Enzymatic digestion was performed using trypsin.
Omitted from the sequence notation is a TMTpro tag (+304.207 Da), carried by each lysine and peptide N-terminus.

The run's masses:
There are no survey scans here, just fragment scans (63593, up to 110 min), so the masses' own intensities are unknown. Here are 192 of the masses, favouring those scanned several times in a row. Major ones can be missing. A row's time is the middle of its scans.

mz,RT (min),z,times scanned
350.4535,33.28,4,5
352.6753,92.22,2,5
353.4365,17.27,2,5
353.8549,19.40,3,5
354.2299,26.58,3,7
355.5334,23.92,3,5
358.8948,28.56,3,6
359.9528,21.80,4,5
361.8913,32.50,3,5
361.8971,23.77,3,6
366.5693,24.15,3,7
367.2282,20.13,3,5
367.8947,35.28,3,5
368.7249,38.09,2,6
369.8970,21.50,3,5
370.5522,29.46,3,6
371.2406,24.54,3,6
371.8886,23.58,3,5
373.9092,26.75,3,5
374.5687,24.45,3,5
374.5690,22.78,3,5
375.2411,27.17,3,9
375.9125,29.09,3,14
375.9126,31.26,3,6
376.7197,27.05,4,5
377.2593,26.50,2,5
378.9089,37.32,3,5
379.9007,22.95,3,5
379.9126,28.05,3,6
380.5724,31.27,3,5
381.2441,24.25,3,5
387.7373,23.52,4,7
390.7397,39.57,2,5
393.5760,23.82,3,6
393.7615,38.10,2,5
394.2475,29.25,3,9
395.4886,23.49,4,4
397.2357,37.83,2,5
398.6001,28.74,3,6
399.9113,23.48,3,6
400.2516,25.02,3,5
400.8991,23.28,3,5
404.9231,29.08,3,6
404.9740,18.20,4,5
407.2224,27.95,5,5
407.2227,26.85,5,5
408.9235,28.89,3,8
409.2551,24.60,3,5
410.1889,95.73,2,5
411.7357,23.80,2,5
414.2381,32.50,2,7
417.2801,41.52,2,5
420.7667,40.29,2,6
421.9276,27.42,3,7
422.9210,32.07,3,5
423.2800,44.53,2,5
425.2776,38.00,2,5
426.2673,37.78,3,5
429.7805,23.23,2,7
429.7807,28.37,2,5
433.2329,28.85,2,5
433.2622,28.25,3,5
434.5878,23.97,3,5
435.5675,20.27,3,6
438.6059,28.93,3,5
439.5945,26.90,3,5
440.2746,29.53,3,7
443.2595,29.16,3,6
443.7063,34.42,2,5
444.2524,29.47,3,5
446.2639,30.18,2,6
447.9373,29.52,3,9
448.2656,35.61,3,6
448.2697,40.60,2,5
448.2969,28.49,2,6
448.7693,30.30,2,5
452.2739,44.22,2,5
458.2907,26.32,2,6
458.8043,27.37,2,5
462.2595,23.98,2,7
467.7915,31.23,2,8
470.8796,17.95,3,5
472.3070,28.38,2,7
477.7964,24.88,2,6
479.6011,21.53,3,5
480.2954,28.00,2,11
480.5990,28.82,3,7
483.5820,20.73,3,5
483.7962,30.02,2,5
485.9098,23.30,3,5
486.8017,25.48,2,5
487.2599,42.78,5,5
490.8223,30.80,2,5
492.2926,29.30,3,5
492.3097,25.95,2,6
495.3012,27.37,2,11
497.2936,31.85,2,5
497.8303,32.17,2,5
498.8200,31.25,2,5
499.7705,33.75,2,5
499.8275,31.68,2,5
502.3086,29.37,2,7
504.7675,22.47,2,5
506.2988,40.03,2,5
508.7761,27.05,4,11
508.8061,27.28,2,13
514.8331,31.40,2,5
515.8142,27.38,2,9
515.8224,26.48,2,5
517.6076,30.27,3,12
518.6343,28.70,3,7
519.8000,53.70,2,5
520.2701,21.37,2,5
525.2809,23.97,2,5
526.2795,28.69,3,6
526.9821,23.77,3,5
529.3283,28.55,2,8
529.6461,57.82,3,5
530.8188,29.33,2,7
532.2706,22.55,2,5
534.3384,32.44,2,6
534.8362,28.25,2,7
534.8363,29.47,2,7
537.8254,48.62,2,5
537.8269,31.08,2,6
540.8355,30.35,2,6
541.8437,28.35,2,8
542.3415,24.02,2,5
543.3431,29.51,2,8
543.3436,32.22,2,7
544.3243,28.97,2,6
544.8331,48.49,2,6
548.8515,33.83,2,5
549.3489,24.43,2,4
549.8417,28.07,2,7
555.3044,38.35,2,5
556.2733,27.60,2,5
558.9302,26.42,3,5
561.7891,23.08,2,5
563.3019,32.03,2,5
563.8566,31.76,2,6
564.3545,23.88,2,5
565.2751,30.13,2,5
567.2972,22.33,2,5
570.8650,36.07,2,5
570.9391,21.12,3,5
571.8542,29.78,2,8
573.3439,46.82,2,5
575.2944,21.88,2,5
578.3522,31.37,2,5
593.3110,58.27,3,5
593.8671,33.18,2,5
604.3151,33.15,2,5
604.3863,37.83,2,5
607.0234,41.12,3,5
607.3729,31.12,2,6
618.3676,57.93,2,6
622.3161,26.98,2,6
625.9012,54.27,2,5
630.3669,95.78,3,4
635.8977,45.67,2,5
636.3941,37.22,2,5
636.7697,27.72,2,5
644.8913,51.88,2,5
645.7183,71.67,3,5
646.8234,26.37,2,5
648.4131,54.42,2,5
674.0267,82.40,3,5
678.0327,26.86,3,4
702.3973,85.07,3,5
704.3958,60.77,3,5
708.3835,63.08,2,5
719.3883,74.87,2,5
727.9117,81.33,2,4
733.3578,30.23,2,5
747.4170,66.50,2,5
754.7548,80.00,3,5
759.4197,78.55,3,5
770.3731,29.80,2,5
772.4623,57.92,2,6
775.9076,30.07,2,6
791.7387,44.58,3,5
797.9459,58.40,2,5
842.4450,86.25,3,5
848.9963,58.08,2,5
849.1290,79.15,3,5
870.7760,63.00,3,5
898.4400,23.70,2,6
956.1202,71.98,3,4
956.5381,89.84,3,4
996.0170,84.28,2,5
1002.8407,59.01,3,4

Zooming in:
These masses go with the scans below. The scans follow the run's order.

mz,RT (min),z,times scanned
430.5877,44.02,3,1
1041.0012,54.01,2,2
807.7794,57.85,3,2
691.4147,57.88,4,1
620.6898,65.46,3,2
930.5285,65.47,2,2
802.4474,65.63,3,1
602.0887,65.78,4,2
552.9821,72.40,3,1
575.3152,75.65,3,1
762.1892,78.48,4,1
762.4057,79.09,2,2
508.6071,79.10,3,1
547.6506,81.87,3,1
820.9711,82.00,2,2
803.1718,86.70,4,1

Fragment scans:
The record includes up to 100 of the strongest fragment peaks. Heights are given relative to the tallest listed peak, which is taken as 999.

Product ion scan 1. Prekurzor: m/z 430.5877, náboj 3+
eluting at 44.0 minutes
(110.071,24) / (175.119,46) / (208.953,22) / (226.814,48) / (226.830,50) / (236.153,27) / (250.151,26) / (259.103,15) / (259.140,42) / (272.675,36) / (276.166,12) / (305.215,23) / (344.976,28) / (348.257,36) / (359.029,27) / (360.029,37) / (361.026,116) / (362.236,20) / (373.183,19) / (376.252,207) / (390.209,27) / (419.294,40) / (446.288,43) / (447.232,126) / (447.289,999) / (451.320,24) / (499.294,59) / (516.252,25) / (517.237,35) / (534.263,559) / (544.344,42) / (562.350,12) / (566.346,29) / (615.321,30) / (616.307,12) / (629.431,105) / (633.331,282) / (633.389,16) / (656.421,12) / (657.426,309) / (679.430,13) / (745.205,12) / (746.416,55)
Annotation: 175.12 y1 +R, 276.17 y2 +T, 390.21 y3 +N, 447.23 y4 +G, 534.26 y5 +S, 633.33 y6 +V, 746.42 y7 +L, 376.25 b1 +A, 447.29 b2 +A, 544.34 b3 +P, 657.43 b4 +L, 259.14 y2-NH3, 373.18 y3-NH3, 516.25 y5-H2O, 517.24 y5-NH3, 615.32 y6-H2O, 616.31 y6-NH3, 348.26 a1, 419.29 a2, 629.43 a4, 259.10 int(SGN), 305.22 tag ion
Putative peptide: AAPLVSGNTR (confidence 99%)

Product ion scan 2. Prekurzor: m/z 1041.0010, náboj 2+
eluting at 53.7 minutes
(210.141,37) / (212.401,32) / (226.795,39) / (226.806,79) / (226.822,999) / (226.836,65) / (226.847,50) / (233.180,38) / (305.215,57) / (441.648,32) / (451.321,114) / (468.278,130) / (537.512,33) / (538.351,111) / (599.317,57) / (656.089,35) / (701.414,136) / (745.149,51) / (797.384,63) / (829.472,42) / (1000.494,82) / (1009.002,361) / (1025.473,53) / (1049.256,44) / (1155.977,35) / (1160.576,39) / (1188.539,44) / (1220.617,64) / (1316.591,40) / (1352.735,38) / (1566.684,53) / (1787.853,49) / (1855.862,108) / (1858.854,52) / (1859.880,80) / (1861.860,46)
Annotation: 451.32 y1 +K, 538.35 y2 +S, 701.41 y3 +Y, 829.47 y4 +Q, 1220.62 y7 +NNY, 468.28 b1 +Y, 599.32 b2 +M, 797.38 b4-CH4SO, 1025.47 b6-CH4SO, 1316.59 b8-CH4SO, 1566.68 b10-CH4SO, 1009.00 precursor-CH4SO²⁺, 305.22 tag ion
Putative peptide: YMM(+15.99)DNNYQYSK (confidence 98%)

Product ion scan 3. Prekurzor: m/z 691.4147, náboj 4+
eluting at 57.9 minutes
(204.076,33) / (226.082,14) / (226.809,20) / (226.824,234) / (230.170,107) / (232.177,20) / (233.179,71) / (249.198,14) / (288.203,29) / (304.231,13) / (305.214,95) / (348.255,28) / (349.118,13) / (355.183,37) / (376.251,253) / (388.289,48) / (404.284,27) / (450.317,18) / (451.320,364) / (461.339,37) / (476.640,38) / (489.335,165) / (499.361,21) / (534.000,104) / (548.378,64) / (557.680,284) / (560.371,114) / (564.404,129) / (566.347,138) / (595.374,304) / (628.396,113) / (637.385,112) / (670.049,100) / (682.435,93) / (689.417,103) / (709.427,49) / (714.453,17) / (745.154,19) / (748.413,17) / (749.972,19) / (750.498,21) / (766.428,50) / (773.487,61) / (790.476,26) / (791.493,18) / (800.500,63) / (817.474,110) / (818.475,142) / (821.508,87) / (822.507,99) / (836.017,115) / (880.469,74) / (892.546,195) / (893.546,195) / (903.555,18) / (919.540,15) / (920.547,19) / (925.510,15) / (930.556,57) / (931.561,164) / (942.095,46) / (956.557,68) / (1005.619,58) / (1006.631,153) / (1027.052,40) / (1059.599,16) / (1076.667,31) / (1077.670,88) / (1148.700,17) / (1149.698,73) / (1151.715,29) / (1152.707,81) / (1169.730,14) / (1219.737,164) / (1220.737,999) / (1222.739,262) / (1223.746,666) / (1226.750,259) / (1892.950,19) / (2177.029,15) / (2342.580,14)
Annotation: 451.32 y1 +K, 566.35 y2 +D, 637.39 y3 +A, 766.43 y4 +E, 880.47 y5 +N, 714.45 b4²⁺, 476.64 b4³⁺, 749.97 b5²⁺ +A, 800.50 b6²⁺ +T, 534.00 b6³⁺, 836.02 b7²⁺ +A, 557.68 b7³⁺, 595.37 b8³⁺ +L, 942.10 b9²⁺ +V, 628.40 b9³⁺, 709.43 b11³⁺ +NE, 748.41 y4-H2O, 791.49 b6-H2O²⁺, 305.21 tag ion
Putative peptide: KKEEATALVNEADK (confidence 99%)

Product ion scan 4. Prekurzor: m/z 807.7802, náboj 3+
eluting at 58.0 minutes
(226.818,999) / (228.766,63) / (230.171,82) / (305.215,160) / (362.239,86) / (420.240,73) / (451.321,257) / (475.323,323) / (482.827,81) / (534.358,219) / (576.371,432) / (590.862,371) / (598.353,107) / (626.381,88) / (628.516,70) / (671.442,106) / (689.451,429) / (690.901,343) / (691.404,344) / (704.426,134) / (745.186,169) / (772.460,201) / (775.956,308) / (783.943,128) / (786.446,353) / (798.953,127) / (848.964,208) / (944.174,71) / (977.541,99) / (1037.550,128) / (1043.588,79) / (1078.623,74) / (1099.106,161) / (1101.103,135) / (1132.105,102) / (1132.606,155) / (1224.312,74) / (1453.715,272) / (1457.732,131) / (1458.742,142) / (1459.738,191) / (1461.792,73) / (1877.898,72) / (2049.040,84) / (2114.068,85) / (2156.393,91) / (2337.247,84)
Annotation: 451.32 y1 +K, 598.35 y2 +M(+15.99), 482.83 b4²⁺, 590.86 b6²⁺ +TD, 626.38 b7²⁺ +A, 690.90 b8²⁺ +E, 783.94 b9²⁺ +W, 534.36 y2-CH4SO, 977.54 y5-CH4SO, 786.45 precursor-CH4SO³⁺, 305.22 tag ion, 691.40 b8²⁺ M+1
Putative peptide: KGGLTDAEWEQM(+15.99)K (confidence 99%)

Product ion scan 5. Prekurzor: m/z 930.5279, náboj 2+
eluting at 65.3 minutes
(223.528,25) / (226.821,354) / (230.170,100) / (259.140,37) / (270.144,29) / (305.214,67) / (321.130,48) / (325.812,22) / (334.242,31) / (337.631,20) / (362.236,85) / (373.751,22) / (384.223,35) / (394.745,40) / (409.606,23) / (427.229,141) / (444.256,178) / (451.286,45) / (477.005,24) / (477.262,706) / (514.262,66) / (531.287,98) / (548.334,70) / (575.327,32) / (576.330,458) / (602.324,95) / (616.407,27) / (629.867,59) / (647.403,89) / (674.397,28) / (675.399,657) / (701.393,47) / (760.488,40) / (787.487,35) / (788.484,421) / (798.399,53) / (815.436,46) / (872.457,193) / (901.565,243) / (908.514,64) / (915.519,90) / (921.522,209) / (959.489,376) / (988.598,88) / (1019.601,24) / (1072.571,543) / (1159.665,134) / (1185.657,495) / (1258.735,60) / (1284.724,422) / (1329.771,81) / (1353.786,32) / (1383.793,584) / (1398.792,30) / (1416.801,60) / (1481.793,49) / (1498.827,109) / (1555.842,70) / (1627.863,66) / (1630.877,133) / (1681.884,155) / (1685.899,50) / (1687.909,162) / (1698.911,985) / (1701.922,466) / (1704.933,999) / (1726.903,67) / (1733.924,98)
Annotation: 444.26 y4, 531.29 y5 +S, 602.32 y6 +A, 701.39 y7 +V, 815.44 y8 +N, 872.46 y9 +G, 959.49 y10 +S, 1072.57 y11 +L, 1185.66 y12 +I, 1284.72 y13 +V, 1383.79 y14 +V, 1498.83 y15 +D, 362.24 b1 +G, 477.26 b2 +D, 576.33 b3 +V, 675.40 b4 +V, 788.48 b5 +I, 901.57 b6 +L, 988.60 b7 +S, 1159.67 b9 +GN, 1258.74 b10 +V, 1329.77 b11 +A, 1416.80 b12 +S, 259.14 y2-NH3, 427.23 y4-NH3, 514.26 y5-NH3, 1481.79 y15-NH3, 1398.79 b12-H2O, 334.24 a1, 548.33 a3, 647.40 a4, 760.49 a5, 921.52 precursor-H2O²⁺, 270.14 int(PAT), 305.21 tag ion
Putative peptide: GDVVILSGNVASPATR (confidence 99%)

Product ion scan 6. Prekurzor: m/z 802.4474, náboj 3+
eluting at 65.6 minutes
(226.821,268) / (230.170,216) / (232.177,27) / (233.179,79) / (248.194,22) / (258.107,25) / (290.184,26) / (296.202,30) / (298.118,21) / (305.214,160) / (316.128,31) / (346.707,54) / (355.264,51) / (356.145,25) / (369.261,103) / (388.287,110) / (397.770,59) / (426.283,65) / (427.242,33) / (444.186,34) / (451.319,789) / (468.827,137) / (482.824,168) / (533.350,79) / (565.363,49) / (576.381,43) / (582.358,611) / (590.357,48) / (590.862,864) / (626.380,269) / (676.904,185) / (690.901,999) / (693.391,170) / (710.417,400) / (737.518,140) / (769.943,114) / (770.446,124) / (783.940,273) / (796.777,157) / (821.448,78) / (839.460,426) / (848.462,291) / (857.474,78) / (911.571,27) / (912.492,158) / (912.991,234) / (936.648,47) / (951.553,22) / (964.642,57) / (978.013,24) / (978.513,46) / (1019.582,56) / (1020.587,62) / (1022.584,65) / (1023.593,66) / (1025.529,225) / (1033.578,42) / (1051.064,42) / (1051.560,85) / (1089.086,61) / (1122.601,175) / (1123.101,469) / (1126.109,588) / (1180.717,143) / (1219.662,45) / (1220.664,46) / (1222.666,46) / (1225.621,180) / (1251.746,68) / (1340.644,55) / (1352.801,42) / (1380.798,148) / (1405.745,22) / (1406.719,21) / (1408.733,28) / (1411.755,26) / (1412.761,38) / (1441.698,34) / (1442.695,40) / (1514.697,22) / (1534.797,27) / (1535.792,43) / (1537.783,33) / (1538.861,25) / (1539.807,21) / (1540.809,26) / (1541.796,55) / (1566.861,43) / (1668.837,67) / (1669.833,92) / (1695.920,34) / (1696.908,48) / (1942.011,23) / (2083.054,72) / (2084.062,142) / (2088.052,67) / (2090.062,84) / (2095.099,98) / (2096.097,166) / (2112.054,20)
Against scan 4, the neutral mass is about 16.00 Da lighter. Recurring here: scan 4's b4²⁺, b6²⁺, b7²⁺, b8²⁺, b9²⁺ and y1. Moved by the same mass: scan 4's y2 to 582.36.
Annotation: 451.32 y1 +K, 582.36 y2 +M, 710.42 y3 +Q, 839.46 y4 +E, 1225.62 y7 +AEW, 1340.64 y8 +D, 1441.70 y9 +T, 737.52 b1 +K, 369.26 b1²⁺, 397.77 b2²⁺ +G, 426.28 b3²⁺ +G, 964.64 b4 +L, 482.82 b4²⁺, 533.35 b5²⁺ +T, 1180.72 b6 +D, 590.86 b6²⁺, 1251.75 b7 +A, 626.38 b7²⁺, 1380.80 b8 +E, 690.90 b8²⁺, 1566.86 b9 +W, 783.94 b9²⁺, 1695.92 b10 +E, 848.46 b10²⁺, 912.49 b11²⁺ +Q, 978.01 b12²⁺ +M, 693.39 y3-NH3, 821.45 y4-H2O, 936.65 a4, 1352.80 a8, 796.78 precursor-NH3³⁺, 258.11 int(EQ), 298.12 int(EW-H2O), 316.13 int(EW), 444.19 int(WEQ), 305.21 tag ion, 912.99 b11²⁺ M+1, 978.51 b12²⁺ M+1, 1442.70 y9 M+1
Putative peptide: KGGLTDAEWEQMK (confidence 99%)

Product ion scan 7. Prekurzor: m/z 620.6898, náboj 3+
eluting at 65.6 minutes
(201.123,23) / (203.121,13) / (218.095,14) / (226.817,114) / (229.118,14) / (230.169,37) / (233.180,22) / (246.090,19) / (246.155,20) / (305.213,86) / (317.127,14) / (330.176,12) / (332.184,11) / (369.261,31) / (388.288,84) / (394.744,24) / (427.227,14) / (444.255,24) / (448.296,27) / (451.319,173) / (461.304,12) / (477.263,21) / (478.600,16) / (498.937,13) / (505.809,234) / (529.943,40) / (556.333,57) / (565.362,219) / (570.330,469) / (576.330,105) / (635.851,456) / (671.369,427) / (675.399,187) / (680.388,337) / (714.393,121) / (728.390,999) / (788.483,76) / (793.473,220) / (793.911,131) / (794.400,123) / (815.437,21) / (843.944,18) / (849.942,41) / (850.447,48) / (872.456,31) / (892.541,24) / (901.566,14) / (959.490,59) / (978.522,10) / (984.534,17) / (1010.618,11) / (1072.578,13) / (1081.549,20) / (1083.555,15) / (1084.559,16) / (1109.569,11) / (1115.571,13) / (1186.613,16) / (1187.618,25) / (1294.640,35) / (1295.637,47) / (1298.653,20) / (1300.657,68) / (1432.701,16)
Same neutral mass as scan 5, in a different charge state and at about the same time. Shared peaks include that scan's b4, b5, b6, y4, y8, y9, y10 and y11.
Annotation: 444.26 y4, 815.44 y8, 872.46 y9 +G, 959.49 y10 +S, 1072.58 y11 +L, 477.26 b2 +GD, 576.33 b3 +V, 675.40 b4 +V, 788.48 b5 +I, 901.57 b6 +L, 330.18 y3-NH3, 427.23 y4-NH3, 305.21 tag ion
Putative peptide: GDVVILSGNVASPATR (confidence 90%)

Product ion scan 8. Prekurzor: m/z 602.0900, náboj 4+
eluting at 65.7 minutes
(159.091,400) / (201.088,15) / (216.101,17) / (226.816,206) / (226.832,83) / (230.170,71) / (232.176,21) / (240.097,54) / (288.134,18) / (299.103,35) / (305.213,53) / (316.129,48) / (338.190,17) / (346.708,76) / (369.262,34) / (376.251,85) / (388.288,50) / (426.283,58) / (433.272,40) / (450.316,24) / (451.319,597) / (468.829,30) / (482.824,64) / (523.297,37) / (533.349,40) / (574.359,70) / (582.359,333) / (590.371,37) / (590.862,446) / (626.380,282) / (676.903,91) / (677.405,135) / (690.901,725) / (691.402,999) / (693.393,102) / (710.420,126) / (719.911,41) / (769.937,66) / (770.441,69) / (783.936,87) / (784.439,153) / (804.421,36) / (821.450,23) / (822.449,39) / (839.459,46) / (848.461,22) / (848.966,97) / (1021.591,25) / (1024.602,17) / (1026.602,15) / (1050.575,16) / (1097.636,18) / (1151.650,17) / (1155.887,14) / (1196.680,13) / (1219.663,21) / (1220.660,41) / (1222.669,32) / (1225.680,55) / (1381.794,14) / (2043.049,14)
Same neutral mass as scan 6, in a different charge state and at about the same time. The peaks in common include that scan's b7²⁺, b8²⁺, b9²⁺, b10²⁺, y1, y2, y3 and y4.
Annotation: 451.32 y1 +K, 582.36 y2 +M, 710.42 y3 +Q, 839.46 y4 +E, 369.26 b1²⁺ +K, 426.28 b3²⁺ +GG, 482.82 b4²⁺ +L, 533.35 b5²⁺ +T, 590.86 b6²⁺ +D, 626.38 b7²⁺ +A, 690.90 b8²⁺ +E, 783.94 b9²⁺ +W, 848.46 b10²⁺ +E, 693.39 y3-NH3, 821.45 y4-H2O, 201.09 int(AE), 288.13 int(EW-CO), 316.13 int(EW), 159.09 immonium W, 305.21 tag ion, 691.40 b8²⁺ M+1, 784.44 b9²⁺ M+1
Putative peptide: KGGLTDAEWEQMK (confidence 99%)

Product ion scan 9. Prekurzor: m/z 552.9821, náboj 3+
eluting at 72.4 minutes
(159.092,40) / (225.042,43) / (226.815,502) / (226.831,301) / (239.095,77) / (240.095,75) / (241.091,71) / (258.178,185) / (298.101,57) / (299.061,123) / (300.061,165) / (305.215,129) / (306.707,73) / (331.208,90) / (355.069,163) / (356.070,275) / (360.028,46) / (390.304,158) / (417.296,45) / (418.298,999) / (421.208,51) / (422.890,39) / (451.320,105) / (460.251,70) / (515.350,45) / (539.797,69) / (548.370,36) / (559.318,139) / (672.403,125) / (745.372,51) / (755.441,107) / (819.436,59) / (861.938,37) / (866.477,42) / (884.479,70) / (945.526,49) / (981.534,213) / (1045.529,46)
Annotation: 331.21 y3 +GVR, 460.25 y4 +E, 559.32 y5 +V, 672.40 y6 +L, 819.44 y7 +M(+15.99), 1045.53 y9 +PE, 418.30 b1 +I, 515.35 b2 +P, 755.44 y7-CH4SO, 884.48 y8-CH4SO, 981.53 y9-CH4SO, 390.30 a1, 421.21 int(PPPE), 305.22 tag ion
Putative peptide: IPPPEM(+15.99)LVEGVR (confidence 99%)

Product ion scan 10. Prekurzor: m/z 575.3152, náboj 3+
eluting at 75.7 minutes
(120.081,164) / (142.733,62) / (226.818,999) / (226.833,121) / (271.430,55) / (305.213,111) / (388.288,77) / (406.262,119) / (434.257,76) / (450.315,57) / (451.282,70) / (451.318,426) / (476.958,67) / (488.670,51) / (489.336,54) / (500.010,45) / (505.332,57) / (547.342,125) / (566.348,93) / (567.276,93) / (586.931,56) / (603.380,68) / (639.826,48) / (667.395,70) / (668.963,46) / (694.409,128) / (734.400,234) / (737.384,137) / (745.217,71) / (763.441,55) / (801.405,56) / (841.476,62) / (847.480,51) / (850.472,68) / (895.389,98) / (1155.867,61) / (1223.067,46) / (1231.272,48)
Annotation: 451.32 y1 +K, 566.35 y2 +D, 667.40 y3 +T, 434.26 b1 +E, 547.34 b2 +L, 694.41 b3 +F, 841.48 b4 +F, 406.26 a1, 120.08 immonium F, 305.21 tag ion
Putative peptide: ELFFSETDK (confidence 99%)

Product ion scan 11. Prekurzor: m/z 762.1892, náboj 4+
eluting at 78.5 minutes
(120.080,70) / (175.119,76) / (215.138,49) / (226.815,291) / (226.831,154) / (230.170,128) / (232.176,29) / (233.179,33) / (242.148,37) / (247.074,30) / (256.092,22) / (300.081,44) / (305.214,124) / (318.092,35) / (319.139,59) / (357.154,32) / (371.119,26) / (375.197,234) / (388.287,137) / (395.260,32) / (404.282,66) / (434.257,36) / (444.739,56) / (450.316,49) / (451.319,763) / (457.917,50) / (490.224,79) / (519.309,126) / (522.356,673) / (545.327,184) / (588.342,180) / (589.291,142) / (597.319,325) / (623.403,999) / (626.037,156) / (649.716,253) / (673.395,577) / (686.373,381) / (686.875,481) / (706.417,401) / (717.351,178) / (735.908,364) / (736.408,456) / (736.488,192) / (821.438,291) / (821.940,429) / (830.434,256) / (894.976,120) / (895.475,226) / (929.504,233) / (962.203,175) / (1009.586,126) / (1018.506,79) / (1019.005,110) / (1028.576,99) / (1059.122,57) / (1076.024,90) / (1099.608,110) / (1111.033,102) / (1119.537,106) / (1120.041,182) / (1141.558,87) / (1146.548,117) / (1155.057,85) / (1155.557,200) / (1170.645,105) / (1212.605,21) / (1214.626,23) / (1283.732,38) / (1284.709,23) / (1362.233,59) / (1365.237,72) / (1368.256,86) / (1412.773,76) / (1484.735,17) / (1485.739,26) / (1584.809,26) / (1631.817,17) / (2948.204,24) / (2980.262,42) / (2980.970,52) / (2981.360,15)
Annotation: 175.12 y1 +R, 375.20 y3 +AE, 490.22 y4 +D, 589.29 y5 +V, 717.35 y6 +Q, 830.43 y7 +L, 929.50 y8 +V, 1028.58 y9 +V, 1099.61 y10 +A, 1170.65 y11 +A, 1283.73 y12 +I, 1412.77 y13 +E, 1584.81 y15 +GD, 434.26 b1 +E, 597.32 b2 +Y, 545.33 b6³⁺, 588.34 b7³⁺ +E, 626.04 b8³⁺ +I, 649.72 b9³⁺ +A, 1009.59 b10²⁺ +A, 673.40 b10³⁺, 1059.12 b11²⁺ +V, 706.42 b11³⁺, 242.15 int(AAV), 305.21 tag ion
Putative peptide: EYKKGDEIAAVVLQVDAER (confidence 99%)

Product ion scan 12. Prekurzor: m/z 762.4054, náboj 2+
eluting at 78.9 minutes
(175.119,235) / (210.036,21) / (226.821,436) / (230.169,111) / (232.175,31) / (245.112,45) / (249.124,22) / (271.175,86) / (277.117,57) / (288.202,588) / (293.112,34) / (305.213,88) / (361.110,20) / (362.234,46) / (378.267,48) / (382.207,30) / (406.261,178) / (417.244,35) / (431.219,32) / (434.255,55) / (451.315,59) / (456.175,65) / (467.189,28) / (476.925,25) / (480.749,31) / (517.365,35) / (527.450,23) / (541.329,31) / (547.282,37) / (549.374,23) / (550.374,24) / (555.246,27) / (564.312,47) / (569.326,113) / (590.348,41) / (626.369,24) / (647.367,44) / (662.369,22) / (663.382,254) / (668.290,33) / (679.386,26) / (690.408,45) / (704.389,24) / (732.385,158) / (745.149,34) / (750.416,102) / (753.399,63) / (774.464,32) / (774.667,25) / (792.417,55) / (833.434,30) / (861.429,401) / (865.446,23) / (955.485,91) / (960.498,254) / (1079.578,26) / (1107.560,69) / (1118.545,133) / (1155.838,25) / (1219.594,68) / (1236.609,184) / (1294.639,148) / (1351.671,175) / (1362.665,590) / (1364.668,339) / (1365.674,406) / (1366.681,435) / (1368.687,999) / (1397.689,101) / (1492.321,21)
Annotation: 175.12 y1 +R, 288.20 y2 +I, 417.24 y3 +E, 564.31 y4 +F, 663.38 y5 +V, 792.42 y6 +E, 955.49 y7 +Y, 1118.55 y8 +Y, 406.26 b1 +T, 569.33 b2 +Y, 732.39 b3 +Y, 861.43 b4 +E, 960.50 b5 +V, 1107.56 b6 +F, 1236.61 b7 +E, 271.18 y2-NH3, 547.28 y4-NH3, 378.27 a1, 541.33 a2, 704.39 a3, 833.43 a4, 753.40 precursor-H2O²⁺, 456.18 int(YYE), 555.25 int(YYEV), 305.21 tag ion
Putative peptide: TYYEVFEIR (confidence 99%)

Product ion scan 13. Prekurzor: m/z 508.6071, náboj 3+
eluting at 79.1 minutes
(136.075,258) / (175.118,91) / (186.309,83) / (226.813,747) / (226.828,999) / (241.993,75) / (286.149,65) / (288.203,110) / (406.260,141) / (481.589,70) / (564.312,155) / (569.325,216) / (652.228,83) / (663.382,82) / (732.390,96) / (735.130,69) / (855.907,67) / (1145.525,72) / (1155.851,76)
The same neutral mass as scan 12, in a different charge state and at about the same time. Recurring here: that scan's b1, b2, b3, y1, y2, y4 and y5.
Annotation: 175.12 y1 +R, 288.20 y2 +I, 564.31 y4 +FE, 663.38 y5 +V, 406.26 b1 +T, 569.33 b2 +Y, 732.39 b3 +Y, 136.08 immonium Y
Putative peptide: TYYEVFEIR (confidence 99%)

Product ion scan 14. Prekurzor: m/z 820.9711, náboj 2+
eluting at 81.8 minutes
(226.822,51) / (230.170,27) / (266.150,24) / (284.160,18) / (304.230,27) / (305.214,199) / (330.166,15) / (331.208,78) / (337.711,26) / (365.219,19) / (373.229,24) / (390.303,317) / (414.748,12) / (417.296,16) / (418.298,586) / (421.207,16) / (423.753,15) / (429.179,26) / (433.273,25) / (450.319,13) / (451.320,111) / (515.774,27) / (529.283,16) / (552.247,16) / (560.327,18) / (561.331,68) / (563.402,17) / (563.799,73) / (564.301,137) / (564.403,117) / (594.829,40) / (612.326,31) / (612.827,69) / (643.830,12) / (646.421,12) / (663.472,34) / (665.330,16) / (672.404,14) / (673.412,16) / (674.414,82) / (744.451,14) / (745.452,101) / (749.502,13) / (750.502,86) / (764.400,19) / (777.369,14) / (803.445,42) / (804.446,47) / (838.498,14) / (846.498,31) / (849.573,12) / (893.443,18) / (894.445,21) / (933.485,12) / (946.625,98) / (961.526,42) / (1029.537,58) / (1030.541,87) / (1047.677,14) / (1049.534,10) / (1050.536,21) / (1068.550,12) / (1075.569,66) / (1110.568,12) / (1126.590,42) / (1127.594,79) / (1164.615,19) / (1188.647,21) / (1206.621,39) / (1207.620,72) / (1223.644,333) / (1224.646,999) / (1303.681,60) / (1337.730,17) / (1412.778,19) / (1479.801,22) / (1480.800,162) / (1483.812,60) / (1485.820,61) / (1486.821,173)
Against scan 9, the neutral mass is about 16.00 Da lighter. Shared peaks include that scan's b1, y3 and y6. Moved by the same mass: scan 9's y7 to 803.45, y9 to 1029.54.
Annotation: 331.21 y3 +GVR, 672.40 y6 +LVE, 803.45 y7 +M, 1029.54 y9 +PE, 1126.59 y10 +P, 563.80 y10²⁺, 1223.64 y11 +P, 612.33 y11²⁺, 418.30 b1 +I, 838.50 b5, 1206.62 y11-NH3, 390.30 a1, 421.21 int(PPPE), 552.25 int(PPPEM), 665.33 int(PPPEML), 305.21 tag ion
Putative peptide: IPPPEMLVEGVR (confidence 99%)

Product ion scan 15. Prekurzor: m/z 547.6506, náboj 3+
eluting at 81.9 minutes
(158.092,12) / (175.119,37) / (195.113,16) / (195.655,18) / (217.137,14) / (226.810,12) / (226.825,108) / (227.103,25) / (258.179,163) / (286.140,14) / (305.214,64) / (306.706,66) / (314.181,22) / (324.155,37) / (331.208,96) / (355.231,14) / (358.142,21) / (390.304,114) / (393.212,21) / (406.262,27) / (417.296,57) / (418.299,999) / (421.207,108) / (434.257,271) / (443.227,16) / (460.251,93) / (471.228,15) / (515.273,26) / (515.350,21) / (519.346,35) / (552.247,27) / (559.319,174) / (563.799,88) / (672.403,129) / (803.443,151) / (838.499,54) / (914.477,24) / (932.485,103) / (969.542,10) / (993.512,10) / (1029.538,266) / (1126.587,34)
Same neutral mass as scan 14, in a different charge state and at about the same time. Recurring here: scan 14's b1, b5, y3, y6, y7, y9, y10 and y10²⁺.
Annotation: 175.12 y1 +R, 331.21 y3 +GV, 460.25 y4 +E, 559.32 y5 +V, 672.40 y6 +L, 803.44 y7 +M, 932.49 y8 +E, 1029.54 y9 +P, 515.27 y9²⁺, 1126.59 y10 +P, 563.80 y10²⁺, 418.30 b1 +I, 515.35 b2 +P, 838.50 b5 +PPE, 969.54 b6 +M, 158.09 y1-NH3, 314.18 y3-NH3, 443.23 y4-NH3, 914.48 y8-H2O, 390.30 a1, 195.11 int(PP), 227.10 int(PE), 286.14 int(VEG), 324.16 int(PPE), 358.14 int(PEM), 421.21 int(PPPE), 471.23 int(PEML), 552.25 int(PPPEM), 305.21 tag ion
Putative peptide: IPPPEMLVEGVR (confidence 99%)

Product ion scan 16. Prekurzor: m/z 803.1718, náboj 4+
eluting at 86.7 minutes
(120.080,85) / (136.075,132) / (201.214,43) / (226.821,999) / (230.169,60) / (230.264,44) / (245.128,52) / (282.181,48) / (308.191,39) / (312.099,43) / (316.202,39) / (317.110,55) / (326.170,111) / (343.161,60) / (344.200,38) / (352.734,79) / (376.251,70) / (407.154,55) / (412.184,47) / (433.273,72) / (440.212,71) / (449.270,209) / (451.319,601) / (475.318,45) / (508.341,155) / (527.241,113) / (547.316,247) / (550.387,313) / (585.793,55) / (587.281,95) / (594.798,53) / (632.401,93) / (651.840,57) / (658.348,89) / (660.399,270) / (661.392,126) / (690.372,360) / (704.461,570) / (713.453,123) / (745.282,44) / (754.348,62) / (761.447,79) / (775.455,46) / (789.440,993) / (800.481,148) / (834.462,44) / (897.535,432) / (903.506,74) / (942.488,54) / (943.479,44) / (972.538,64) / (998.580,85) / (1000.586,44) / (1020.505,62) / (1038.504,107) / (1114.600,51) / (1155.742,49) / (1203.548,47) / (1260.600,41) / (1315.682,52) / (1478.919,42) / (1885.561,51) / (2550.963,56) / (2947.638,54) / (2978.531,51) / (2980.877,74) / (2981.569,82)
Annotation: 451.32 y1 +K, 550.39 y2 +V, 713.45 y3 +Y, 800.48 y4 +S, 897.54 y5 +P, 449.27 y5²⁺, 998.58 y6 +T, 433.27 b1 +Q, 547.32 b2 +N, 660.40 b3 +L, 789.44 b4 +E, 1114.60 b7 +PLD, 1315.68 b9 +NS, 632.40 a3, 761.45 a4, 245.13 int(PF), 317.11 int(DNS), 326.17 int(PLD), 343.16 int(LDN), 407.15 int(NEY), 412.18 int(YFT), 440.21 int(PLDN), 527.24 int(PLDNS), 587.28 int(PFVNE), 120.08 immonium F, 136.08 immonium Y
Putative peptide: QNLEPLDNSPFVNEYFTPSYVK (confidence 99%)

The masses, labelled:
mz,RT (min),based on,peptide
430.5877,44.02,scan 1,AAPLVSGNTR
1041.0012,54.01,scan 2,YMM(+15.99)DNNYQYSK
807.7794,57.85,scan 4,KGGLTDAEWEQM(+15.99)K
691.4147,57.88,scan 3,KKEEATALVNEADK
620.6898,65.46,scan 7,GDVVILSGNVASPATR
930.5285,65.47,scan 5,GDVVILSGNVASPATR
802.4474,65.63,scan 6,KGGLTDAEWEQMK
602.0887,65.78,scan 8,KGGLTDAEWEQMK
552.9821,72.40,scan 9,IPPPEM(+15.99)LVEGVR
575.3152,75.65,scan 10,ELFFSETDK
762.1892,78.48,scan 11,EYKKGDEIAAVVLQVDAER
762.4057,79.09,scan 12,TYYEVFEIR
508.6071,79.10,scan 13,TYYEVFEIR
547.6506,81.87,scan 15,IPPPEMLVEGVR
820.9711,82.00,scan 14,IPPPEMLVEGVR
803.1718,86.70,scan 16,QNLEPLDNSPFVNEYFTPSYVK